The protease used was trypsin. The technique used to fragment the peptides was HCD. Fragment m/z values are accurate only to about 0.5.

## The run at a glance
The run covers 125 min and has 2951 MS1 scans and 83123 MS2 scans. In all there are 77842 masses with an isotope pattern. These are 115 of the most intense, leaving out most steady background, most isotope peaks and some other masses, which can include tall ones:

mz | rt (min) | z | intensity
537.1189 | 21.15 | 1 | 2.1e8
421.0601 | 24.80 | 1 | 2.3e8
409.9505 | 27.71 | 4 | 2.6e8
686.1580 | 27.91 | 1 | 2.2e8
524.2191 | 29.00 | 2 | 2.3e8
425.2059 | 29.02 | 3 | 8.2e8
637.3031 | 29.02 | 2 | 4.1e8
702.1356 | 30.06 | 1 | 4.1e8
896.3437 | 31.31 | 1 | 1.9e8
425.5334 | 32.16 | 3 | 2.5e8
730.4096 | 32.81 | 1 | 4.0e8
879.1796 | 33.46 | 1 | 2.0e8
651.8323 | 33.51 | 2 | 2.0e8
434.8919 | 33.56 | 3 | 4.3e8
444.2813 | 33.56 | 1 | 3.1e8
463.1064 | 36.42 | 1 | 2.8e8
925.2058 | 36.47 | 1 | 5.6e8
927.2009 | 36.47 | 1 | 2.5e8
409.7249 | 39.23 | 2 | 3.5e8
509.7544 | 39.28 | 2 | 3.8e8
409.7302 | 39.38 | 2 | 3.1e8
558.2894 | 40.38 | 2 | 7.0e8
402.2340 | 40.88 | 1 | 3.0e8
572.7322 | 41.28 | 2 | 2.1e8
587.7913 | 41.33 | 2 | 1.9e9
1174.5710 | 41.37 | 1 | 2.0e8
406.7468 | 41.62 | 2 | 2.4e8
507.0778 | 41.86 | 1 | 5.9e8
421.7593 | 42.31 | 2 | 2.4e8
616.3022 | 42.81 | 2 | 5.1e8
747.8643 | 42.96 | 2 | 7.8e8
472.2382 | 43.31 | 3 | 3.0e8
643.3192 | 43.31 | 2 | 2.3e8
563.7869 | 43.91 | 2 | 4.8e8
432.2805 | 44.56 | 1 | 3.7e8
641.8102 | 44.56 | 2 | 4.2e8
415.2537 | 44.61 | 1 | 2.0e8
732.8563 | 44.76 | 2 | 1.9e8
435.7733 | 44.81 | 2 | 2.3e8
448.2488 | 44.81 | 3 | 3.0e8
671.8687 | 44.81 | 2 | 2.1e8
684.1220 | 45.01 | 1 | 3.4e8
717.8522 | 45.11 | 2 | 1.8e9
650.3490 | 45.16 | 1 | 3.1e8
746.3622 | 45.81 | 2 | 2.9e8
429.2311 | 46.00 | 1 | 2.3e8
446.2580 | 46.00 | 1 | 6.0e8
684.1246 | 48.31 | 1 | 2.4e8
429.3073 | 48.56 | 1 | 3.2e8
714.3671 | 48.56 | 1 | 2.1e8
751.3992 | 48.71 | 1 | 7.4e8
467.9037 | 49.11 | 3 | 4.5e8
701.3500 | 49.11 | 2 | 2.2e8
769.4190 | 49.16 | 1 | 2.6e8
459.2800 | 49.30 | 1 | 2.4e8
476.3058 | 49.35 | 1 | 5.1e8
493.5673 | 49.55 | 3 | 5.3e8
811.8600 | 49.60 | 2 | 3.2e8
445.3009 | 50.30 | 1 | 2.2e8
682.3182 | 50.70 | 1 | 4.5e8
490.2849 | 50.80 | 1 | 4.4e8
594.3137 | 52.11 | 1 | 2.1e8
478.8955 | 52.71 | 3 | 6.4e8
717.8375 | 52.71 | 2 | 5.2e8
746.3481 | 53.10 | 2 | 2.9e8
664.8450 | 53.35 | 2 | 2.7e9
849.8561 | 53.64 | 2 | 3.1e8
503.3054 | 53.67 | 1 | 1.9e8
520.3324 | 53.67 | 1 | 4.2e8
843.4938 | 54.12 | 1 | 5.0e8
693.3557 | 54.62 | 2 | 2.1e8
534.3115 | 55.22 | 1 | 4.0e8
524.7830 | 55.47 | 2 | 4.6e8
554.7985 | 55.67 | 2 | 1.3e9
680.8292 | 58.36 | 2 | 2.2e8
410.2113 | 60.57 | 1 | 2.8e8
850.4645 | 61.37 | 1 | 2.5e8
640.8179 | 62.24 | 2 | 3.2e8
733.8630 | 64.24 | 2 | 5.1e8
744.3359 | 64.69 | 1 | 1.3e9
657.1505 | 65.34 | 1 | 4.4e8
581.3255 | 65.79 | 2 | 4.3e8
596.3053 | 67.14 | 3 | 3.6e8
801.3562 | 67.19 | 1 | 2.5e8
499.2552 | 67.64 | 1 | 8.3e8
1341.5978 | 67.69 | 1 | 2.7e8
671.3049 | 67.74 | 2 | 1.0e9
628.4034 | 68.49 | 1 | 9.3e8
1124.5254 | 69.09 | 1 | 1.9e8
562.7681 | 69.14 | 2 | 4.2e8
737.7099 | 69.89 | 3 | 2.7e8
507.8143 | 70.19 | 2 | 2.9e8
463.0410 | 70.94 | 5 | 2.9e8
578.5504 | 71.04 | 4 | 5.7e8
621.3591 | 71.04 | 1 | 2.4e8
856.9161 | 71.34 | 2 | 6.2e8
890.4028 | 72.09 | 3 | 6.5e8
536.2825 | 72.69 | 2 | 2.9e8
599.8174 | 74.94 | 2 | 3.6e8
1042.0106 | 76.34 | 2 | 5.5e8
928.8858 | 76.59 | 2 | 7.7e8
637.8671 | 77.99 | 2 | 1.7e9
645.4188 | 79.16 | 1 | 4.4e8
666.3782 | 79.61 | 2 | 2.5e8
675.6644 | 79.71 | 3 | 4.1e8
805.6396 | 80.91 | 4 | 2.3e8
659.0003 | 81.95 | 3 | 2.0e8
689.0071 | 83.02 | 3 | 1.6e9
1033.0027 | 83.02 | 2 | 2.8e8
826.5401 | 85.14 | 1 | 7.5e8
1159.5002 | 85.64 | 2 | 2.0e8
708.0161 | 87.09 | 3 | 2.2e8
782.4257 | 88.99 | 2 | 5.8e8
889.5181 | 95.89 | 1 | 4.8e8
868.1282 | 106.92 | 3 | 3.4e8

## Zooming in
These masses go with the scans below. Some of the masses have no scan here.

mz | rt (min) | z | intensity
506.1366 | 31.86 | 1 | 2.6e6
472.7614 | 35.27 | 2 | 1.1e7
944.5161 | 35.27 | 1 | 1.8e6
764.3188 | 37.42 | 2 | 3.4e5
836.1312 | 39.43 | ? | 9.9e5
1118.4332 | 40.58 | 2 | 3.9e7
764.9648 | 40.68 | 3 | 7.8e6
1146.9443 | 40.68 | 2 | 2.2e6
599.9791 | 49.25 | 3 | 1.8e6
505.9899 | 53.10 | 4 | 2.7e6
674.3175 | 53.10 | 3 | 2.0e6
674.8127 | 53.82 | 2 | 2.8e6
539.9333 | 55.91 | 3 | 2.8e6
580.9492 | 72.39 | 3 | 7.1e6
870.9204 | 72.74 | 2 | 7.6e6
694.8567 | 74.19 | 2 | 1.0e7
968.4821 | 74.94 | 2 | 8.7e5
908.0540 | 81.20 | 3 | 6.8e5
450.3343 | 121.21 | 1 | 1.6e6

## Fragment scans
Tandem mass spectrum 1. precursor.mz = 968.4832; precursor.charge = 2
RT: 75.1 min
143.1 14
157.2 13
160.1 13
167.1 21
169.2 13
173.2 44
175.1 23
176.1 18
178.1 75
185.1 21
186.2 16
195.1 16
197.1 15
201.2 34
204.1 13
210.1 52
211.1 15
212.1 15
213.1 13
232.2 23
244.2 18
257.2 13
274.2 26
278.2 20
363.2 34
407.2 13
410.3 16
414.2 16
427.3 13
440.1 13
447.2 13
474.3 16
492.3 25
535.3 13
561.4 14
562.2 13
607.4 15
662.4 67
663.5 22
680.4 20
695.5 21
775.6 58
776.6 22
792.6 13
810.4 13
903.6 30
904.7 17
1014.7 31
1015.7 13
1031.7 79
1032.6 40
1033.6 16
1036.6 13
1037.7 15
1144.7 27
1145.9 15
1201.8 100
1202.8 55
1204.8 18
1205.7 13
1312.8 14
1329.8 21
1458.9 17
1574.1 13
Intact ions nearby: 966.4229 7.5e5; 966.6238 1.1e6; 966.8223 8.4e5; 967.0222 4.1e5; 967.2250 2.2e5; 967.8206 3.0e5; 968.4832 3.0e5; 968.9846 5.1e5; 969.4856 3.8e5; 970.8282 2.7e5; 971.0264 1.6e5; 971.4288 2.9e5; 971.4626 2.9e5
Marked peaks:
175.1  y1
232.2  y2
363.2  y3
492.3  y4
662.4  y6
775.6  y7
903.6  y8
1031.7  y9
1144.7  y10
1201.8  y11
1329.8  y12
1458.9  y13
201.2  b2
607.4  b5
792.6  b7
157.2  y1-H2O
474.3  y4-H2O
1312.8  y12-NH3
173.2  a2
663.5  y6+i
776.6  y7+i
904.7  y8+i
1032.6  y9+i
1145.9  y10+i
1202.8  y11+i
Suggested sequence: SIYNEQGIQQIGLEMGR
Reliability: 99%

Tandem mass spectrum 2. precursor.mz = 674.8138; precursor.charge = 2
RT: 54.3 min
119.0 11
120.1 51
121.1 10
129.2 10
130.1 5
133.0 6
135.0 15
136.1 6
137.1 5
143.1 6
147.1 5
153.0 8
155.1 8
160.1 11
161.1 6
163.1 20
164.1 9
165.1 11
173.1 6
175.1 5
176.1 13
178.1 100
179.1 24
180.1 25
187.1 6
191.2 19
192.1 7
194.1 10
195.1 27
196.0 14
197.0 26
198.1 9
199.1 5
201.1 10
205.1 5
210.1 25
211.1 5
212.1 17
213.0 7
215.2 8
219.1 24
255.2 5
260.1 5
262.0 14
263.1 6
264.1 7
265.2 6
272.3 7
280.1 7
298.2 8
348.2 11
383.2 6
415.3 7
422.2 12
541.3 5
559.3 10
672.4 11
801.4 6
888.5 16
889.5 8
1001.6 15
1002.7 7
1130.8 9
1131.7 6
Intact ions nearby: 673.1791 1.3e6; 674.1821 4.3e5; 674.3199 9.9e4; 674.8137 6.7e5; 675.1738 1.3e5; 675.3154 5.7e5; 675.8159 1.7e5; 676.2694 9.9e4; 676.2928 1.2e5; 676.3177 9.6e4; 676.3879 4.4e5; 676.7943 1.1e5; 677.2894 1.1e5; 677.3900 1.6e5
Marked peaks:
147.1  y1
422.2  y3
559.3  y4
672.4  y5
801.4  y6
888.5  y7
1001.6  y8
219.1  b2
348.2  b3
129.2  y1-H2O
541.3  y4-H2O
201.1  b2-H2O
191.2  a2
889.5  y7+i
1002.7  y8+i
Suggested sequence: FAELSELHC[Carbamidomethyl]DK
Reliability: 99%

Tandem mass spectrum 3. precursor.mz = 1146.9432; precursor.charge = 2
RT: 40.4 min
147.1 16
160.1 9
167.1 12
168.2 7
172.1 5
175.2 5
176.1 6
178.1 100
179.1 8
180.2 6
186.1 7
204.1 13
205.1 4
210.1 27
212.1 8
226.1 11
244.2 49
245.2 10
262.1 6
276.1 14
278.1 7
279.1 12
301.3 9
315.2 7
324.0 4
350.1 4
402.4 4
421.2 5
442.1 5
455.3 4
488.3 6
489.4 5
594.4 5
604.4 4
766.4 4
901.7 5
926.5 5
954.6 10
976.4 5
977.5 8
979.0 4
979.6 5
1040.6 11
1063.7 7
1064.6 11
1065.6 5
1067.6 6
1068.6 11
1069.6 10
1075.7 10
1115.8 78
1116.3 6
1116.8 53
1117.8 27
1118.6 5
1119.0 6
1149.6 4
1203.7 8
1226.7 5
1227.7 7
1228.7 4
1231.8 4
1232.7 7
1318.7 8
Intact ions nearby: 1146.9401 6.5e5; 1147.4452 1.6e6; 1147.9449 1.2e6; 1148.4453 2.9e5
Marked peaks:
147.1  y1
244.2  y2
315.2  y3
402.4  y4
604.4  y6
976.4  y9
1226.7  y11
1075.7  y17²⁺
421.2  b4
226.1  y2-H2O
278.1  a3
Suggested sequence: AAYDYC[Carbamidomethyl]EH[Carbamidomethyl]YSPDC[Carbamidomethyl]DSSAPK
Reliability: 55%
Lower-ranked matches: AAYDYC[Carbamidomethyl]E[Carbamidomethyl]HYSPDC[Carbamidomethyl]DSSAPK, 15%; [Carbamidomethyl]-AAYDYC[Carbamidomethyl]EHYSPDC[Carbamidomethyl]DSSAPK, 5%; other, 25%
The peaks do not settle the modification site.

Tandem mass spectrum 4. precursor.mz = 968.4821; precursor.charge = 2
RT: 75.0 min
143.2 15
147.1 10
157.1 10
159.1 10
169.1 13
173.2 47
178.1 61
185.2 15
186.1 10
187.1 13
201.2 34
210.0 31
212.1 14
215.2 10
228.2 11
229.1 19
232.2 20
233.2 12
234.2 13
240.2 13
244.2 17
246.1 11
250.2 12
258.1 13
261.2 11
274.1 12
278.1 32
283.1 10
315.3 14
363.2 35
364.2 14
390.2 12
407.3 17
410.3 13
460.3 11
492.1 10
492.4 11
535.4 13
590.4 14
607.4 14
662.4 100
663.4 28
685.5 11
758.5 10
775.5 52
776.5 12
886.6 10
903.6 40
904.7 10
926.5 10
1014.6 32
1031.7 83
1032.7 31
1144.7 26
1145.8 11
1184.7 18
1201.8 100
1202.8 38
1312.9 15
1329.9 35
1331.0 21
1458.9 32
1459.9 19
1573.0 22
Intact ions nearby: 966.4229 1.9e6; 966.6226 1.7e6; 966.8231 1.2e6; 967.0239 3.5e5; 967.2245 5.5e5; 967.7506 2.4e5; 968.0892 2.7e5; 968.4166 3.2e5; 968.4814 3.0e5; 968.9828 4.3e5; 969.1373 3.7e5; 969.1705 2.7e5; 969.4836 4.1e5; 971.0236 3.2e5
Same precursor as scan 1 and at about the same time. The peaks in common include scan 1's y6, y7, y8, y9, y10, y11, y12 and y13.
Marked peaks:
232.2  y2
363.2  y3
492.4  y4
662.4  y6
775.5  y7
903.6  y8
1031.7  y9
1144.7  y10
1201.8  y11
1329.9  y12
1458.9  y13
1573.0  y14
201.2  b2
607.4  b5
157.1  y1-H2O
215.2  y2-NH3
758.5  y7-NH3
886.6  y8-NH3
1184.7  y11-NH3
1312.9  y12-NH3
460.3  b4-H2O
590.4  b5-NH3
173.2  a2
663.4  y6+i
776.5  y7+i
904.7  y8+i
1032.7  y9+i
1145.8  y10+i
1202.8  y11+i
1331.0  y12+i
1459.9  y13+i
Suggested sequence: SIYNEQGIQQIGLEMGR
Reliability: 99%

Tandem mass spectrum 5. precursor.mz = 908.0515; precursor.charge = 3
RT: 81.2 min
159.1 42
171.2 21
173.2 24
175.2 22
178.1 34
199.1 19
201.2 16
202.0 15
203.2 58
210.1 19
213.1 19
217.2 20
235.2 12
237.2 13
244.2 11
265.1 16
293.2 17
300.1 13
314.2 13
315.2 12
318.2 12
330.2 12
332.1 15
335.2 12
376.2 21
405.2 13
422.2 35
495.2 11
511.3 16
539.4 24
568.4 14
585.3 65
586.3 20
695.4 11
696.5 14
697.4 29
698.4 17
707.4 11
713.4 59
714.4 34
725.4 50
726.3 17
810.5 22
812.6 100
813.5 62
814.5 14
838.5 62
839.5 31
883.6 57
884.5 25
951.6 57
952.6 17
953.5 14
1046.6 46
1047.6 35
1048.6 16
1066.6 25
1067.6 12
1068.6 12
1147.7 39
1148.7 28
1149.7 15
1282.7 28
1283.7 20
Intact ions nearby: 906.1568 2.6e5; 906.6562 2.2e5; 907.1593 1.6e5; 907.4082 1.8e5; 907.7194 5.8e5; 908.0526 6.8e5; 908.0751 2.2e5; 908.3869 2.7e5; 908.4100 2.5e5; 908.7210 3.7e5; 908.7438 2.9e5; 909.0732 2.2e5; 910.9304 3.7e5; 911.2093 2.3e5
Marked peaks:
175.2  y1
335.2  y2
422.2  y3
585.3  y4
713.4  y5
812.6  y6
883.6  y7
1046.6  y8
1147.7  y9
173.2  b2
318.2  y2-NH3
568.4  y4-NH3
695.4  y5-H2O
696.5  y5-NH3
159.1  immonium W
586.3  y4+i
714.4  y5+i
813.5  y6+i
884.5  y7+i
1047.6  y8+i
1148.7  y9+i
Suggested sequence: GN[Deamidated]DDHWIIDTDYETYAVQYSC[Carbamidomethyl]R
Reliability: 25%
Lower-ranked matches: GNDDHWIIDTDYETYAVQYSC[Carbamidomethyl]R with an M+1 precursor, 15%; GNDDHWIIDTDYETYAVQ[Deamidated]YSC[Carbamidomethyl]R, 5%; other, 55%

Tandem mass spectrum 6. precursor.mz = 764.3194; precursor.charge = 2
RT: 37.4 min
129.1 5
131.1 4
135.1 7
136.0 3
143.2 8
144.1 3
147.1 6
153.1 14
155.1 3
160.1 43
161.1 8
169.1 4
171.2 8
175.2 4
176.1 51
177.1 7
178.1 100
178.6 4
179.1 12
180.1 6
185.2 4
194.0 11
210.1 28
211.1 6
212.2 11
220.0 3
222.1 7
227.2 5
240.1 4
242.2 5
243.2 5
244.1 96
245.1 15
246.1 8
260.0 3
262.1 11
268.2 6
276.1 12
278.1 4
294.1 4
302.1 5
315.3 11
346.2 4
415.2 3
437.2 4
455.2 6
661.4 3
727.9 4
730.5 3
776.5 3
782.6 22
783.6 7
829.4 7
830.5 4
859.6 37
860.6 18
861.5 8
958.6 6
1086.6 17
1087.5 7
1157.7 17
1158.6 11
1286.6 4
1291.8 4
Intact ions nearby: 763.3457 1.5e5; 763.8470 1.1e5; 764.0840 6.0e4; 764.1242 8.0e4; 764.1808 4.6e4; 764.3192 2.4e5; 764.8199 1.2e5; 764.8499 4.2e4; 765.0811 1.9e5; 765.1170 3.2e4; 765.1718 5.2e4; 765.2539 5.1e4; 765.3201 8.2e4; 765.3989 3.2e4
Marked peaks:
175.2  y1
346.2  y3
829.4  y6
958.6  y7
1086.6  y9
1157.7  y10
1286.6  y11
129.1  b2
242.2  b3
859.6  b9
830.5  y6+i
860.6  b9+i
1087.5  y9+i
1158.6  y10+i
Suggested sequence: AGLEAGAEC[Carbamidomethyl]YC[Carbamidomethyl]GNR
Reliability: 85%
Lower-ranked matches: other, 15%

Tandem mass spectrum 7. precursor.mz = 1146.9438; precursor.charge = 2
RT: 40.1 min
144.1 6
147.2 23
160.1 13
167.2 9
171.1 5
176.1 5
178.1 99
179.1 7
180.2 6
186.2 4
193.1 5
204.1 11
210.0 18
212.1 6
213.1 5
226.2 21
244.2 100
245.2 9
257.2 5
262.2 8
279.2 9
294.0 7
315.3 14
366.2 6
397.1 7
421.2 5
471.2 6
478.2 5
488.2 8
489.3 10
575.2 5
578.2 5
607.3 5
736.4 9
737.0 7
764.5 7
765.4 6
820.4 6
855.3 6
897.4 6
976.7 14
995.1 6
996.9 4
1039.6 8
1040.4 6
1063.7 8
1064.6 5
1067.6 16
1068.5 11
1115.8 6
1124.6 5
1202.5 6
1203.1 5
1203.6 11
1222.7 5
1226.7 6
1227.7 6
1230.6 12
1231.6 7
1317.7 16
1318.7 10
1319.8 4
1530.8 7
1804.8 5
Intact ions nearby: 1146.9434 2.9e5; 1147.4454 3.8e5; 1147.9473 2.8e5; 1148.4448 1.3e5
Marked peaks:
147.2  y1
244.2  y2
315.3  y3
489.3  y5
764.5  y7
976.7  y9
1063.7  y10
1226.7  y11
421.2  b4
1067.6  b8
1230.6  b9
1317.7  b10
1804.8  b14
226.2  y2-H2O
1039.6  a8
1202.5  a9
1064.6  y10+i
1068.5  b8+i
1227.7  y11+i
1231.6  b9+i
1318.7  b10+i
Suggested sequence: AAYDYC[Carbamidomethyl]EH[Carbamidomethyl]YSPDC[Carbamidomethyl]DSSAPK
Reliability: 45%
Lower-ranked matches: [Carbamidomethyl]-AAYDYC[Carbamidomethyl]EHYSPDC[Carbamidomethyl]DSSAPK, 15%; AAYDYC[Carbamidomethyl]E[Carbamidomethyl]HYSPDC[Carbamidomethyl]DSSAPK, 10%; other, 30%
The peaks do not settle the modification site.

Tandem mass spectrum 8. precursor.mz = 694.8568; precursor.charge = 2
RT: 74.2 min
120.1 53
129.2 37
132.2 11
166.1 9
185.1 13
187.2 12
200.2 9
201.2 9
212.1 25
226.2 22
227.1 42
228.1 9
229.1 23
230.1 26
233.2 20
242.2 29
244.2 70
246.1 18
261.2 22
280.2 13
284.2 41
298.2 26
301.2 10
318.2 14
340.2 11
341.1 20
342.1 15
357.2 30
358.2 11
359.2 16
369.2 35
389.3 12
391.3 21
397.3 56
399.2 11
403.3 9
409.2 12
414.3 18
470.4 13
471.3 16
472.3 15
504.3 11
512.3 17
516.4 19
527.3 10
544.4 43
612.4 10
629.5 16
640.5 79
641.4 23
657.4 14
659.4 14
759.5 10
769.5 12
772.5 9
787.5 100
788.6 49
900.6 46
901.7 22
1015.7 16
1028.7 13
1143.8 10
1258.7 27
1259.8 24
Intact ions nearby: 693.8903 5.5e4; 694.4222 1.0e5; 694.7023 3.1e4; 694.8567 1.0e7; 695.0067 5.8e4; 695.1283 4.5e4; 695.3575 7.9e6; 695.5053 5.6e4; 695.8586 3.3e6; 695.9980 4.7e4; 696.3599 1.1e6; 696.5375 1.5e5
Marked peaks:
132.2  y1
246.1  y2
244.2  b2
341.1  b3
470.4  b4
527.3  b5
640.5  b6
787.5  b7
900.6  b8
1028.7  b9
1143.8  b10
229.1  y2-NH3
471.3  y4-H2O
226.2  b2-H2O
227.1  b2-NH3
769.5  b7-H2O
120.1  immonium F
641.4  b6+i
788.6  b7+i
901.7  b8+i
Suggested sequence: KDPEGLFLQDNI
Reliability: 99%

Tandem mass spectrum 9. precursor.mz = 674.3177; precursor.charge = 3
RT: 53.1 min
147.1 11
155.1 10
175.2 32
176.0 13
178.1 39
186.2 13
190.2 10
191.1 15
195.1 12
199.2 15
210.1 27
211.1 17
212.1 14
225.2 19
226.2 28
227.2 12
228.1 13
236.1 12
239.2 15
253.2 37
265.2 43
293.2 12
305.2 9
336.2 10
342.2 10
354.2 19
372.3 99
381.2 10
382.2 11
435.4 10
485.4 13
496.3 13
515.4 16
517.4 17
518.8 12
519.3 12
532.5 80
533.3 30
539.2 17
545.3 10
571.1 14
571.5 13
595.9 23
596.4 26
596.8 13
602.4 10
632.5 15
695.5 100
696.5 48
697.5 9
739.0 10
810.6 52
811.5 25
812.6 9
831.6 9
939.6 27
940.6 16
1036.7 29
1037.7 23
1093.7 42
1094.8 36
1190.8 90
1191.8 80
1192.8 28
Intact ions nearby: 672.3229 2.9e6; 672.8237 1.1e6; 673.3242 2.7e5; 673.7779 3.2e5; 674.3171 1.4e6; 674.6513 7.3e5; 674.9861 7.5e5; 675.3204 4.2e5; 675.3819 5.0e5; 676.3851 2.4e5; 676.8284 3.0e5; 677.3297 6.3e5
Marked peaks:
175.2  y1
435.4  y3
532.5  y4
695.5  y5
810.6  y6
939.6  y7
1036.7  y8
518.8  y8²⁺
1093.7  y9
1190.8  y10
595.9  y10²⁺
739.0  y13²⁺
293.2  b2
545.3  b4
831.6  b7
515.4  y4-NH3
265.2  a2
517.4  a4
533.3  y4+i
696.5  y5+i
811.5  y6+i
940.6  y7+i
1037.7  y8+i
1094.8  y9+i
1191.8  y10+i
Suggested sequence: YEDHTGKPGPEDYPLFR
Reliability: 99%

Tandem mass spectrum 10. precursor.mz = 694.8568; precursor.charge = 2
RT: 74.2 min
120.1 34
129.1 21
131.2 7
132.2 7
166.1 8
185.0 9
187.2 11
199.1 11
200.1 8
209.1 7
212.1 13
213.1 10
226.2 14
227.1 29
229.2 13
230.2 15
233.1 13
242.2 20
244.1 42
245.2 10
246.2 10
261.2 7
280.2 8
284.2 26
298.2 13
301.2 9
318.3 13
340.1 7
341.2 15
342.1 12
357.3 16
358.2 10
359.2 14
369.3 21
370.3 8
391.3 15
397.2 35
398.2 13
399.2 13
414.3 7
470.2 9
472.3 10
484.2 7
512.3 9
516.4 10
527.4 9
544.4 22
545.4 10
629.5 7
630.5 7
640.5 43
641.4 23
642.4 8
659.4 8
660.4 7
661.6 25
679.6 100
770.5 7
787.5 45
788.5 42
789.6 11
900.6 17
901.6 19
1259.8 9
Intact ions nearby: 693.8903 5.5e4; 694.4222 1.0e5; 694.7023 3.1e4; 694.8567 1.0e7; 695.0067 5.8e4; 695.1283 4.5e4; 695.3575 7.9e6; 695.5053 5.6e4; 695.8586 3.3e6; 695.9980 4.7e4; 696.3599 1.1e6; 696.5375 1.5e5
Same precursor as scan 8 and at about the same time. Shared peaks include that scan's b3, b4, b5, b6, b7, b8, y1 and y2.
Marked peaks:
132.2  y1
246.2  y2
244.1  b2
341.2  b3
470.2  b4
527.4  b5
640.5  b6
787.5  b7
900.6  b8
629.5  b11²⁺
229.2  y2-NH3
472.3  y4-NH3
901.6  y8-H2O
226.2  b2-H2O
227.1  b2-NH3
770.5  b7-NH3
120.1  immonium F
641.4  b6+i
Suggested sequence: KDPEGLFLQDNI
Reliability: 99%

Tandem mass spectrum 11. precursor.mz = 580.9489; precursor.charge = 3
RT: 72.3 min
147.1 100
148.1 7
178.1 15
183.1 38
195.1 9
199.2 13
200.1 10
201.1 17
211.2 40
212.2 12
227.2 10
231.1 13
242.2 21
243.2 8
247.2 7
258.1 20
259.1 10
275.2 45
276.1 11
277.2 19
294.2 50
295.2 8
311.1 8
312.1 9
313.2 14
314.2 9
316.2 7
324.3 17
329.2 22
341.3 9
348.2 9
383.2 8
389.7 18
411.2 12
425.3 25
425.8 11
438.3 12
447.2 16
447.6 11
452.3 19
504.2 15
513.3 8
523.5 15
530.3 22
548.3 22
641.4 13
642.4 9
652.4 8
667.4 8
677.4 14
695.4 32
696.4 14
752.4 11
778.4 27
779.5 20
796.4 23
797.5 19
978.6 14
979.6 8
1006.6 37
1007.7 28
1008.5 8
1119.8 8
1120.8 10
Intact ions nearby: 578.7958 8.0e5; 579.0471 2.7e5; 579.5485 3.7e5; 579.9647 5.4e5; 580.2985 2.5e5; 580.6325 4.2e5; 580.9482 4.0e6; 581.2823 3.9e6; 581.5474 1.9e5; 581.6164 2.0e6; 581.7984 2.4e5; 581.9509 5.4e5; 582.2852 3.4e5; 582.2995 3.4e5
Marked peaks:
147.1  y1
294.2  y2
275.2  b2
548.3  b5
695.4  b6
348.2  b6²⁺
796.4  b7
447.2  b8²⁺
1006.6  b9
1119.8  b10
277.2  y2-NH3
530.3  b5-H2O
677.4  b6-H2O
778.4  b7-H2O
389.7  b7-H2O²⁺
438.3  b8-H2O²⁺
247.2  a2
667.4  a6
696.4  b6+i
1007.7  b9+i
Suggested sequence: HHGSEFTPLLQAEFQ
Reliability: 99%

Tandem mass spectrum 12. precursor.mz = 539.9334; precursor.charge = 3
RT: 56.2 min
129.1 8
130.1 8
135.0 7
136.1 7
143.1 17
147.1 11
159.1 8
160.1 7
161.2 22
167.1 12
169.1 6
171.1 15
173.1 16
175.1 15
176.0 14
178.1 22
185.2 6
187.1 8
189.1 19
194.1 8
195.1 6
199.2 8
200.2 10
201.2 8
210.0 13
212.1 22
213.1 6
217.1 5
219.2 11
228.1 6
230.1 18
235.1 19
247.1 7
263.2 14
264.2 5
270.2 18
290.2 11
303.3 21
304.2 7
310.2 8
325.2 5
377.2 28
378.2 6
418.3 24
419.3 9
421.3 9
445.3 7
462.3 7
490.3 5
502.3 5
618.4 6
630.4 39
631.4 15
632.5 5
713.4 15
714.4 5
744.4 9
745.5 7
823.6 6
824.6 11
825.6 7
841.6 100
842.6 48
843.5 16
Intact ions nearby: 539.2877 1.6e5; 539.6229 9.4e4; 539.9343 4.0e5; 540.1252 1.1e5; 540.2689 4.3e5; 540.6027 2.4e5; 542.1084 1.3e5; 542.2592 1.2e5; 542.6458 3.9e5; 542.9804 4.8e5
Marked peaks:
147.1  y1
303.3  y2
418.3  y3
630.4  y5
744.4  y6
841.6  y7
421.3  y7²⁺
189.1  b2
171.1  b2-H2O
270.2  b3-H2O
161.2  a2
419.3  y3+i
631.4  y5+i
842.6  y7+i
Suggested sequence: STVFDNLPNPDDRK
Reliability: 99%

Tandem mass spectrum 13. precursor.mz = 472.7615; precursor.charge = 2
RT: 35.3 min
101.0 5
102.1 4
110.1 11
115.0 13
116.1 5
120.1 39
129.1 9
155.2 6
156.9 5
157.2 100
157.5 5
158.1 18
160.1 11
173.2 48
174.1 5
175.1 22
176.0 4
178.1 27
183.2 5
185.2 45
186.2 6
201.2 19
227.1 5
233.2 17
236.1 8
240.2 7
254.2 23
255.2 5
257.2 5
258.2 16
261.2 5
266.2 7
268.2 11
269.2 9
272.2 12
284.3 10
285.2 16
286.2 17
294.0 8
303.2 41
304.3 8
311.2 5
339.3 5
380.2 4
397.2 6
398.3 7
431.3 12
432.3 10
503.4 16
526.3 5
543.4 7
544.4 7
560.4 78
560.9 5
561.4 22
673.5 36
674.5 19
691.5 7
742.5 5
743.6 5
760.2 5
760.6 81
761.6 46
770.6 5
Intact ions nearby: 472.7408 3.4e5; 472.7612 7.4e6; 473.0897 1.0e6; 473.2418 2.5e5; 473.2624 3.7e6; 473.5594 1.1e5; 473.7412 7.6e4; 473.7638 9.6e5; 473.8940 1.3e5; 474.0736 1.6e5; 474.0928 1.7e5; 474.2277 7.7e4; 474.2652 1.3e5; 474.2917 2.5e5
Marked peaks:
175.1  y1
303.2  y2
432.3  y3
503.4  y4
560.4  y5
673.5  y6
760.6  y7
185.2  b2
272.2  b3
770.6  b8
285.2  y2-H2O
286.2  y2-NH3
543.4  y5-NH3
254.2  b3-H2O
157.2  a2
674.5  y6+i
761.6  y7+i
Suggested sequence: ALSLGAEQR
Reliability: 99%

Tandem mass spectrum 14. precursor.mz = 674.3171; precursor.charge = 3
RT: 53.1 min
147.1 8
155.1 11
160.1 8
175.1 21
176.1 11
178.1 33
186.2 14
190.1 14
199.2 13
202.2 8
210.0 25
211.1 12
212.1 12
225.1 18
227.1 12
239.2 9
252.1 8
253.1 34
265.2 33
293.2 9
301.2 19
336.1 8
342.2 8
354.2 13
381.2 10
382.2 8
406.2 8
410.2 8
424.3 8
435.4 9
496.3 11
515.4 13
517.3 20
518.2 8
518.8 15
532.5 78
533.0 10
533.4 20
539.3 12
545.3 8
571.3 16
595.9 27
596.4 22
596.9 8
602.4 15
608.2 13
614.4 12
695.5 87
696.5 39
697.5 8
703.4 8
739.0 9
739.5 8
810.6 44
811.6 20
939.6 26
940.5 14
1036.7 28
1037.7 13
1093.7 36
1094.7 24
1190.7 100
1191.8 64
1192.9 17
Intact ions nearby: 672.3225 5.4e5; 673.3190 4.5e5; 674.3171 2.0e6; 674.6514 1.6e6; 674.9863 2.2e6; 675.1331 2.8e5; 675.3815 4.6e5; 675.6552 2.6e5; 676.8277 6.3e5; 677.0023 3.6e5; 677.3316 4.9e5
The same precursor as scan 9 and at about the same time. Shared peaks include scan 9's y6, y7, y8, y8²⁺, y9, y10, y10²⁺ and y13²⁺.
Marked peaks:
175.1  y1
435.4  y3
532.5  y4
695.5  y5
810.6  y6
939.6  y7
1036.7  y8
518.8  y8²⁺
1093.7  y9
1190.7  y10
595.9  y10²⁺
739.0  y13²⁺
293.2  b2
545.3  b4
703.4  b6
515.4  y4-NH3
265.2  a2
517.3  a4
696.5  y5+i
811.6  y6+i
940.5  y7+i
1037.7  y8+i
1094.7  y9+i
1191.8  y10+i
Suggested sequence: YEDHTGKPGPEDYPLFR
Reliability: 99%

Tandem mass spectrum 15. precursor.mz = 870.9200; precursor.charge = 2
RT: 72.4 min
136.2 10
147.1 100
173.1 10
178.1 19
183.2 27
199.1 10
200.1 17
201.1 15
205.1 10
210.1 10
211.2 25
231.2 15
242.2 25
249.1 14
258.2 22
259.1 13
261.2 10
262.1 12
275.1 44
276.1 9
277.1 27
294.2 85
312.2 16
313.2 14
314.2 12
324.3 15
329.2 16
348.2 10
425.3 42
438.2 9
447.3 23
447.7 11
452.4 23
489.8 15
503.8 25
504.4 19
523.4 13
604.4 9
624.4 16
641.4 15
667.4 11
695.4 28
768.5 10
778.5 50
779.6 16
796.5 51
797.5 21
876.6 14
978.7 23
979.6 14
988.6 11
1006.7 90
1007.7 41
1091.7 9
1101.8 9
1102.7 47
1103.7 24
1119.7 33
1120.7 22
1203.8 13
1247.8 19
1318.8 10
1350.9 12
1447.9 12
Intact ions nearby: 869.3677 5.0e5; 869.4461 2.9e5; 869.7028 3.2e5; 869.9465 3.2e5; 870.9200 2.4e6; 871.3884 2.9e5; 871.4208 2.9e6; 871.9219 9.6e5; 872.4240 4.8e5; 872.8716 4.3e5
The same neutral mass as scan 11, in a different charge state and at about the same time. Shared peaks include that scan's b2, b6, b7, b8²⁺, b9, b10, y1 and y2.
Marked peaks:
147.1  y1
294.2  y2
275.1  b2
695.4  b6
796.5  b7
447.3  b8²⁺
1006.7  b9
1119.7  b10
1247.8  b11
624.4  b11²⁺
1318.8  b12
1447.9  b13
604.4  y5-H2O
778.5  b7-H2O
988.6  b9-H2O
667.4  a6
768.5  a7
1091.7  a10
779.6  b7-H2O+i
797.5  b7+i
1007.7  b9+i
1120.7  b10+i
Suggested sequence: HHGSEFTPLLQAEFQ
Reliability: 99%

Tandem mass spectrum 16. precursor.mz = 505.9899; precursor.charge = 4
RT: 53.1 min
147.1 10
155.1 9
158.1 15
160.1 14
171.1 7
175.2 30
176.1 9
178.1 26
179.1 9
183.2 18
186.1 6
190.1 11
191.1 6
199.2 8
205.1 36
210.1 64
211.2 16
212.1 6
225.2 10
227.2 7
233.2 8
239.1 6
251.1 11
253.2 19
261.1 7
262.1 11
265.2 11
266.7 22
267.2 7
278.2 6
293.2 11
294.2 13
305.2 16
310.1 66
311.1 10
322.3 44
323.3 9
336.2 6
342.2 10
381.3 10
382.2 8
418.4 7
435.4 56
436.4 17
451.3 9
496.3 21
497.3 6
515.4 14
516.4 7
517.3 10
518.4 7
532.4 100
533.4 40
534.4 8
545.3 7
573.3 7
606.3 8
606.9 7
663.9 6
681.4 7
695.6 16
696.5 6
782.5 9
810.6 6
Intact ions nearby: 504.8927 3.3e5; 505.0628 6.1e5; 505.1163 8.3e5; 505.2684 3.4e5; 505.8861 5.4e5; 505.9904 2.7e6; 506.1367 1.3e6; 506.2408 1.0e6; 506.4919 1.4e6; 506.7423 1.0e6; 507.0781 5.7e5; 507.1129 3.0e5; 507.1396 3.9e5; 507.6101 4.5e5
The same neutral mass as scan 9, in a different charge state and at about the same time. The peaks in common include that scan's b2, b4, y1, y3, y4, y5 and y6.
Marked peaks:
175.2  y1
322.3  y2
435.4  y3
532.4  y4
695.6  y5
810.6  y6
293.2  b2
545.3  b4
310.1  b8³⁺
606.3  b11²⁺
663.9  b12²⁺
158.1  y1-NH3
305.2  y2-NH3
418.4  y3-NH3
515.4  y4-NH3
265.2  a2
517.3  a4
436.4  y3+i
533.4  y4+i
696.5  y5+i
Suggested sequence: YEDHTGKPGPEDYPLFR
Reliability: 99%

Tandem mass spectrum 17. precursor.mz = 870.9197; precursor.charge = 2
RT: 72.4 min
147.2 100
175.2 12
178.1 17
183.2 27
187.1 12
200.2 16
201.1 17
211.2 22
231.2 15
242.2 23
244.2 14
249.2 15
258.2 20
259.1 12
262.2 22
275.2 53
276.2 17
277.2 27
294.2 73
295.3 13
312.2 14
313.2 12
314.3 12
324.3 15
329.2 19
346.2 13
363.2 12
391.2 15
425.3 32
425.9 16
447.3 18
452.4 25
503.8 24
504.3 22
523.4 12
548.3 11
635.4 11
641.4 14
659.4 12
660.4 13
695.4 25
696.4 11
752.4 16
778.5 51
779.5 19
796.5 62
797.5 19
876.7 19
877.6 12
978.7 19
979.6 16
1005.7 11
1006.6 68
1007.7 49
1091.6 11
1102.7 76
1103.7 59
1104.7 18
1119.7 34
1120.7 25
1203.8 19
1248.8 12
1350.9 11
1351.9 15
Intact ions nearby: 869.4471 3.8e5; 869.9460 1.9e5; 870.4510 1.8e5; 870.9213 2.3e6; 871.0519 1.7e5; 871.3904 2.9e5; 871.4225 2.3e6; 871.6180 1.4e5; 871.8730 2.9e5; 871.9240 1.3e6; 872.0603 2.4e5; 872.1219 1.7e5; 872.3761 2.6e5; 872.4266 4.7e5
The same neutral mass as scan 11, in a different charge state and at about the same time. The peaks in common include that scan's b5, b6, b7, b8²⁺, b9, b10, y1 and y2.
Marked peaks:
147.2  y1
294.2  y2
275.2  b2
548.3  b5
695.4  b6
796.5  b7
447.3  b8²⁺
1006.6  b9
503.8  b9²⁺
1119.7  b10
778.5  b7-H2O
391.2  a4
1091.6  a10
696.4  b6+i
779.5  b7-H2O+i
797.5  b7+i
1007.7  b9+i
1120.7  b10+i
Suggested sequence: HHGSEFTPLLQAEFQ
Reliability: 99%

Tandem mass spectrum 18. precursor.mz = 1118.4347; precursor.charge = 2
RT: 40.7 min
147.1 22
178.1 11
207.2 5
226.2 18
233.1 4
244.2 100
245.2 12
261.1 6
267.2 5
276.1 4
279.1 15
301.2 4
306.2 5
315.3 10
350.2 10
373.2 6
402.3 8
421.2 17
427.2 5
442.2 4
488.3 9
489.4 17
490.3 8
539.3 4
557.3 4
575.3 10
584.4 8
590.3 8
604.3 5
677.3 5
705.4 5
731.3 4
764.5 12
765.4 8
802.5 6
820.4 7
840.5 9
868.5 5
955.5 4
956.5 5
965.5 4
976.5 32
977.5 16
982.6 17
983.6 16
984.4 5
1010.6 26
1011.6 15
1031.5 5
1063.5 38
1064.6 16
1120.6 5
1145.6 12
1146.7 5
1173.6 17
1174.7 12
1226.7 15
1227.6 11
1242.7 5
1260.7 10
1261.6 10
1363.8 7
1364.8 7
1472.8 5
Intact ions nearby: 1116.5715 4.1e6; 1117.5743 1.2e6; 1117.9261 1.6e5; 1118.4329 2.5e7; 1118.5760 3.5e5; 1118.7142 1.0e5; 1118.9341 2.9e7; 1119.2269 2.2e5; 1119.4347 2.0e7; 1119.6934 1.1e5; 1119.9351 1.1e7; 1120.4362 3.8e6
Marked peaks:
147.1  y1
244.2  y2
315.3  y3
402.3  y4
489.4  y5
604.3  y6
764.5  y7
976.5  y9
1063.5  y10
1226.7  y11
1363.8  y12
306.2  b3
421.2  b4
584.4  b5
1010.6  b8
1173.6  b9
1260.7  b10
1472.8  b12
1242.7  b10-H2O
982.6  a8
977.5  y9+i
1011.6  b8+i
1064.6  y10+i
1174.7  b9+i
1227.6  y11+i
1261.6  b10+i
1364.8  y12+i
Suggested sequence: AAYDYC[Carbamidomethyl]EHYSPDC[Carbamidomethyl]DSSAPK
Reliability: 99%

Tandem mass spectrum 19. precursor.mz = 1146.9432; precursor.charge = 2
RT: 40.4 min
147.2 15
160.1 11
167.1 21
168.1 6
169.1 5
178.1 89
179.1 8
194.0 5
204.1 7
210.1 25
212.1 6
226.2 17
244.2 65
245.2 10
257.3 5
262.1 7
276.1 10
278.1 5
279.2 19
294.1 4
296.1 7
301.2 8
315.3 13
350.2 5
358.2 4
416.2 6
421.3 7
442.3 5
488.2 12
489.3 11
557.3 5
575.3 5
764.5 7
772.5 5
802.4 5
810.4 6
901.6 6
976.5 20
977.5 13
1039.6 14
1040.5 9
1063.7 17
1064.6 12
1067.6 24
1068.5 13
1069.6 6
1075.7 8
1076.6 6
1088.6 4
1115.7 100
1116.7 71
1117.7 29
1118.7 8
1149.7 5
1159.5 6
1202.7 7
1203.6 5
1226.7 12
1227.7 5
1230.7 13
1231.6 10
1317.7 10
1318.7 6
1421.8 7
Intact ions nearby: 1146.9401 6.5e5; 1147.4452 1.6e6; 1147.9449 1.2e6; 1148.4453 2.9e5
Compared with scan 18, the neutral mass is about 57.02 Da heavier. Shared peaks include scan 18's b4, y1, y2, y3, y7, y9, y10 and y11. Shifted by that mass: scan 18's b8 to 1067.6, b9 to 1230.7, b10 to 1317.7.
Marked peaks:
147.2  y1
244.2  y2
315.3  y3
764.5  y7
976.5  y9
1063.7  y10
1226.7  y11
421.3  b4
1067.6  b8
1230.7  b9
1317.7  b10
226.2  y2-H2O
1039.6  a8
1202.7  a9
977.5  y9+i
1064.6  y10+i
1068.5  b8+i
1227.7  y11+i
1231.6  b9+i
1318.7  b10+i
Suggested sequence: AAYDYC[Carbamidomethyl]EH[Carbamidomethyl]YSPDC[Carbamidomethyl]DSSAPK
Reliability: 55%
Lower-ranked matches: AAYDYC[Carbamidomethyl]E[Carbamidomethyl]HYSPDC[Carbamidomethyl]DSSAPK, 15%; other, 30%
The peaks do not settle the modification site.

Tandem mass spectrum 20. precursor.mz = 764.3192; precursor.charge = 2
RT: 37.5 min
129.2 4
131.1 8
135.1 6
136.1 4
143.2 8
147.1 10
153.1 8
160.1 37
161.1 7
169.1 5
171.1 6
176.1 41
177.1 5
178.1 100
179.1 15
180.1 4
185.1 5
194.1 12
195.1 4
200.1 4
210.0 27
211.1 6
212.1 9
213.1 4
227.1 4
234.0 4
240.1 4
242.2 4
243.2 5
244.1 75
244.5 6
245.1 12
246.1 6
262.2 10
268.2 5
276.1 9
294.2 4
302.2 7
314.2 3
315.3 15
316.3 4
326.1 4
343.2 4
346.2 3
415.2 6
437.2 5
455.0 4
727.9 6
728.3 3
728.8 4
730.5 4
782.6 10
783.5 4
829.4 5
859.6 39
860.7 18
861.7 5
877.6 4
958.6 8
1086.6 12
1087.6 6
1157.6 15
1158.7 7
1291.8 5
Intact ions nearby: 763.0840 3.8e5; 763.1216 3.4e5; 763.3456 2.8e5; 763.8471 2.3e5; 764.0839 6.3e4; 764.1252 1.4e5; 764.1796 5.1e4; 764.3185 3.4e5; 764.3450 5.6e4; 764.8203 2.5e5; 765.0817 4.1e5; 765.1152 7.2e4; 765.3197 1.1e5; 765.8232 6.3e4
The same precursor as scan 6 and at about the same time. Shared peaks include that scan's b2, b3, b9, y6, y7, y9 and y10.
Marked peaks:
829.4  y6
958.6  y7
1086.6  y9
1157.6  y10
129.2  b2
242.2  b3
859.6  b9
860.7  b9+i
1087.6  y9+i
1158.7  y10+i
Suggested sequence: AGLEAGAEC[Carbamidomethyl]YC[Carbamidomethyl]GNR
Reliability: 70%
Lower-ranked matches: other, 30%

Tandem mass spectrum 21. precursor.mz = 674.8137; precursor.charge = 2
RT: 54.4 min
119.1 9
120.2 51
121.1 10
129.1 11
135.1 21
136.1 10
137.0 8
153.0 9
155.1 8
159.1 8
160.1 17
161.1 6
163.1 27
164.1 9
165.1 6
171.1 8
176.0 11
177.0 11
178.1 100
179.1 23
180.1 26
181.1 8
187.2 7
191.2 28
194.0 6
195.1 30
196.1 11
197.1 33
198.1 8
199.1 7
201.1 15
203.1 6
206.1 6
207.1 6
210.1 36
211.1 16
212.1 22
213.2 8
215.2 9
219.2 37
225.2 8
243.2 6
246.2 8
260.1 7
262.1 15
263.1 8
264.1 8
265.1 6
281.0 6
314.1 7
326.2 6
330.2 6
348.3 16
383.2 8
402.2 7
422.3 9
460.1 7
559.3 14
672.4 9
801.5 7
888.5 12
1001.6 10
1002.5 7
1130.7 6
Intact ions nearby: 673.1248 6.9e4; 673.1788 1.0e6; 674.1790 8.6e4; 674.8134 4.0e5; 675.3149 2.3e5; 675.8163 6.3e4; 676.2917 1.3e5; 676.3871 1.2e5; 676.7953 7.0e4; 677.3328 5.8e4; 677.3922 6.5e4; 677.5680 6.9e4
The same precursor as scan 2 and at about the same time. The peaks in common include that scan's b2, b3, y3, y4, y5, y6, y7 and y8.
Marked peaks:
262.1  y2
422.3  y3
559.3  y4
672.4  y5
801.5  y6
888.5  y7
1001.6  y8
1130.7  y9
219.2  b2
348.3  b3
129.1  y1-H2O
201.1  b2-H2O
330.2  b3-H2O
191.2  a2
1002.5  y8+i
Suggested sequence: FAELSELHC[Carbamidomethyl]DK
Reliability: 99%

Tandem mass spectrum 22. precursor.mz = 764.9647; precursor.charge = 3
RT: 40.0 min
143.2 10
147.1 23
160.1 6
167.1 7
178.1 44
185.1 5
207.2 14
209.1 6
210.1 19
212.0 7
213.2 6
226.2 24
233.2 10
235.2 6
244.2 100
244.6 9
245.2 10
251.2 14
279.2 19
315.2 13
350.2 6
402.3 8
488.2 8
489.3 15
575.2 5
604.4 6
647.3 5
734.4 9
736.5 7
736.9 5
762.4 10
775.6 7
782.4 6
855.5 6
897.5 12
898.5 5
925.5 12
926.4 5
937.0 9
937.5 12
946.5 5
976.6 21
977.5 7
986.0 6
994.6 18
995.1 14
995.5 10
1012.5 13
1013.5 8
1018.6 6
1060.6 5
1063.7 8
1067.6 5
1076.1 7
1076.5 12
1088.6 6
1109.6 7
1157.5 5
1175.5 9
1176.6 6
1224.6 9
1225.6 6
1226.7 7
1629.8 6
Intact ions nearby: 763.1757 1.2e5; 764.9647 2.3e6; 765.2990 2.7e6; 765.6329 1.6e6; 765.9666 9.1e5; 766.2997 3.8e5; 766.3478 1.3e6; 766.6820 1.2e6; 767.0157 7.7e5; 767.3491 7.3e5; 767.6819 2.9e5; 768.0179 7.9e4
Compared with scan 18, this peptide measures about 57.02 Da heavier. Recurring here: that scan's y2, y3, y4, y5, y6, y9, y10 and y11.
Marked peaks:
147.1  y1
244.2  y2
315.2  y3
402.3  y4
489.3  y5
604.4  y6
976.6  y9
1063.7  y10
1226.7  y11
775.6  y13²⁺
937.0  y15²⁺
994.6  y16²⁺
1076.1  y17²⁺
143.2  b2
946.5  b15²⁺
226.2  y2-H2O
977.5  y9+i
Suggested sequence: AAYDYC[Carbamidomethyl]EH[Carbamidomethyl]YSPDC[Carbamidomethyl]DSSAPK
Reliability: 55%
Lower-ranked matches: AAYDYC[Carbamidomethyl]E[Carbamidomethyl]HYSPDC[Carbamidomethyl]DSSAPK, 15%; other, 30%
The peaks do not settle the modification site.

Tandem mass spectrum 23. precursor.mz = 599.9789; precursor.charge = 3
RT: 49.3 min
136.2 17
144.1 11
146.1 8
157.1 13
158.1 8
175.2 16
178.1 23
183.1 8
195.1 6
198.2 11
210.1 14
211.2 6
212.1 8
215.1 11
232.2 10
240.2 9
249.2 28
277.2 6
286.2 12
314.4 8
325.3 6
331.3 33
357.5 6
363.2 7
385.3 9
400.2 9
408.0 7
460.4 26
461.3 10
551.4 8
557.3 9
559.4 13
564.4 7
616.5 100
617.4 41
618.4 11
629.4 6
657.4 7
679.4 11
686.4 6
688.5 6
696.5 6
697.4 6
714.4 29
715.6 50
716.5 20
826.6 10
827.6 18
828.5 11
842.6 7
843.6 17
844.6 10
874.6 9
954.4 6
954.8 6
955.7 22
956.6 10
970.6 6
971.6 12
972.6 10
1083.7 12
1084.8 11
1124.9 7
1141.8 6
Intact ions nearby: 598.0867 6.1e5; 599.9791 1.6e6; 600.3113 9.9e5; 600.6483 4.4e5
Marked peaks:
175.2  y1
232.2  y2
331.3  y3
460.4  y4
559.4  y5
616.5  y6
715.6  y7
843.6  y8
971.6  y9
1141.8  y11
277.2  b2
657.4  b5
714.4  b6
827.6  b7
955.7  b8
1083.7  b9
314.4  y3-NH3
826.6  y8-NH3
696.5  b6-H2O
249.2  a2
686.4  a6
136.2  immonium Y
461.3  y4+i
617.4  y6+i
716.5  y7+i
828.5  b7+i
844.6  y8+i
956.6  b8+i
Suggested sequence: IYNEHGIQQVGVEVGR
Reliability: 99%

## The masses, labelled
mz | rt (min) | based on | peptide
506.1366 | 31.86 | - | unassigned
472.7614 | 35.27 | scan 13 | ALSLGAEQR
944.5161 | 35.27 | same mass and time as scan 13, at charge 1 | ALSLGAEQR
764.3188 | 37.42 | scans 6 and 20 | AGLEAGAEC[Carbamidomethyl]YC[Carbamidomethyl]GNR
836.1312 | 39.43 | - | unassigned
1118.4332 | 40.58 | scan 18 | AAYDYC[Carbamidomethyl]EHYSPDC[Carbamidomethyl]DSSAPK
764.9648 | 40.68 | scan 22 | AAYDYC[Carbamidomethyl]EH[Carbamidomethyl]YSPDC[Carbamidomethyl]DSSAPK (uncertain)
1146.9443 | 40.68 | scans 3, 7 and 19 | AAYDYC[Carbamidomethyl]EH[Carbamidomethyl]YSPDC[Carbamidomethyl]DSSAPK (uncertain)
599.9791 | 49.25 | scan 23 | IYNEHGIQQVGVEVGR
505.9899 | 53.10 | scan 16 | YEDHTGKPGPEDYPLFR
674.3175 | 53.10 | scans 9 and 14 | YEDHTGKPGPEDYPLFR
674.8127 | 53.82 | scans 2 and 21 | FAELSELHC[Carbamidomethyl]DK
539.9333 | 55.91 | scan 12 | STVFDNLPNPDDRK
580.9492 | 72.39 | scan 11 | HHGSEFTPLLQAEFQ
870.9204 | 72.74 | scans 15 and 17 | HHGSEFTPLLQAEFQ
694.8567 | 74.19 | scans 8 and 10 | KDPEGLFLQDNI
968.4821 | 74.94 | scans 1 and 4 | SIYNEQGIQQIGLEMGR
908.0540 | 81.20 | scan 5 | GN[Deamidated]DDHWIIDTDYETYAVQYSC[Carbamidomethyl]R (only a guess)
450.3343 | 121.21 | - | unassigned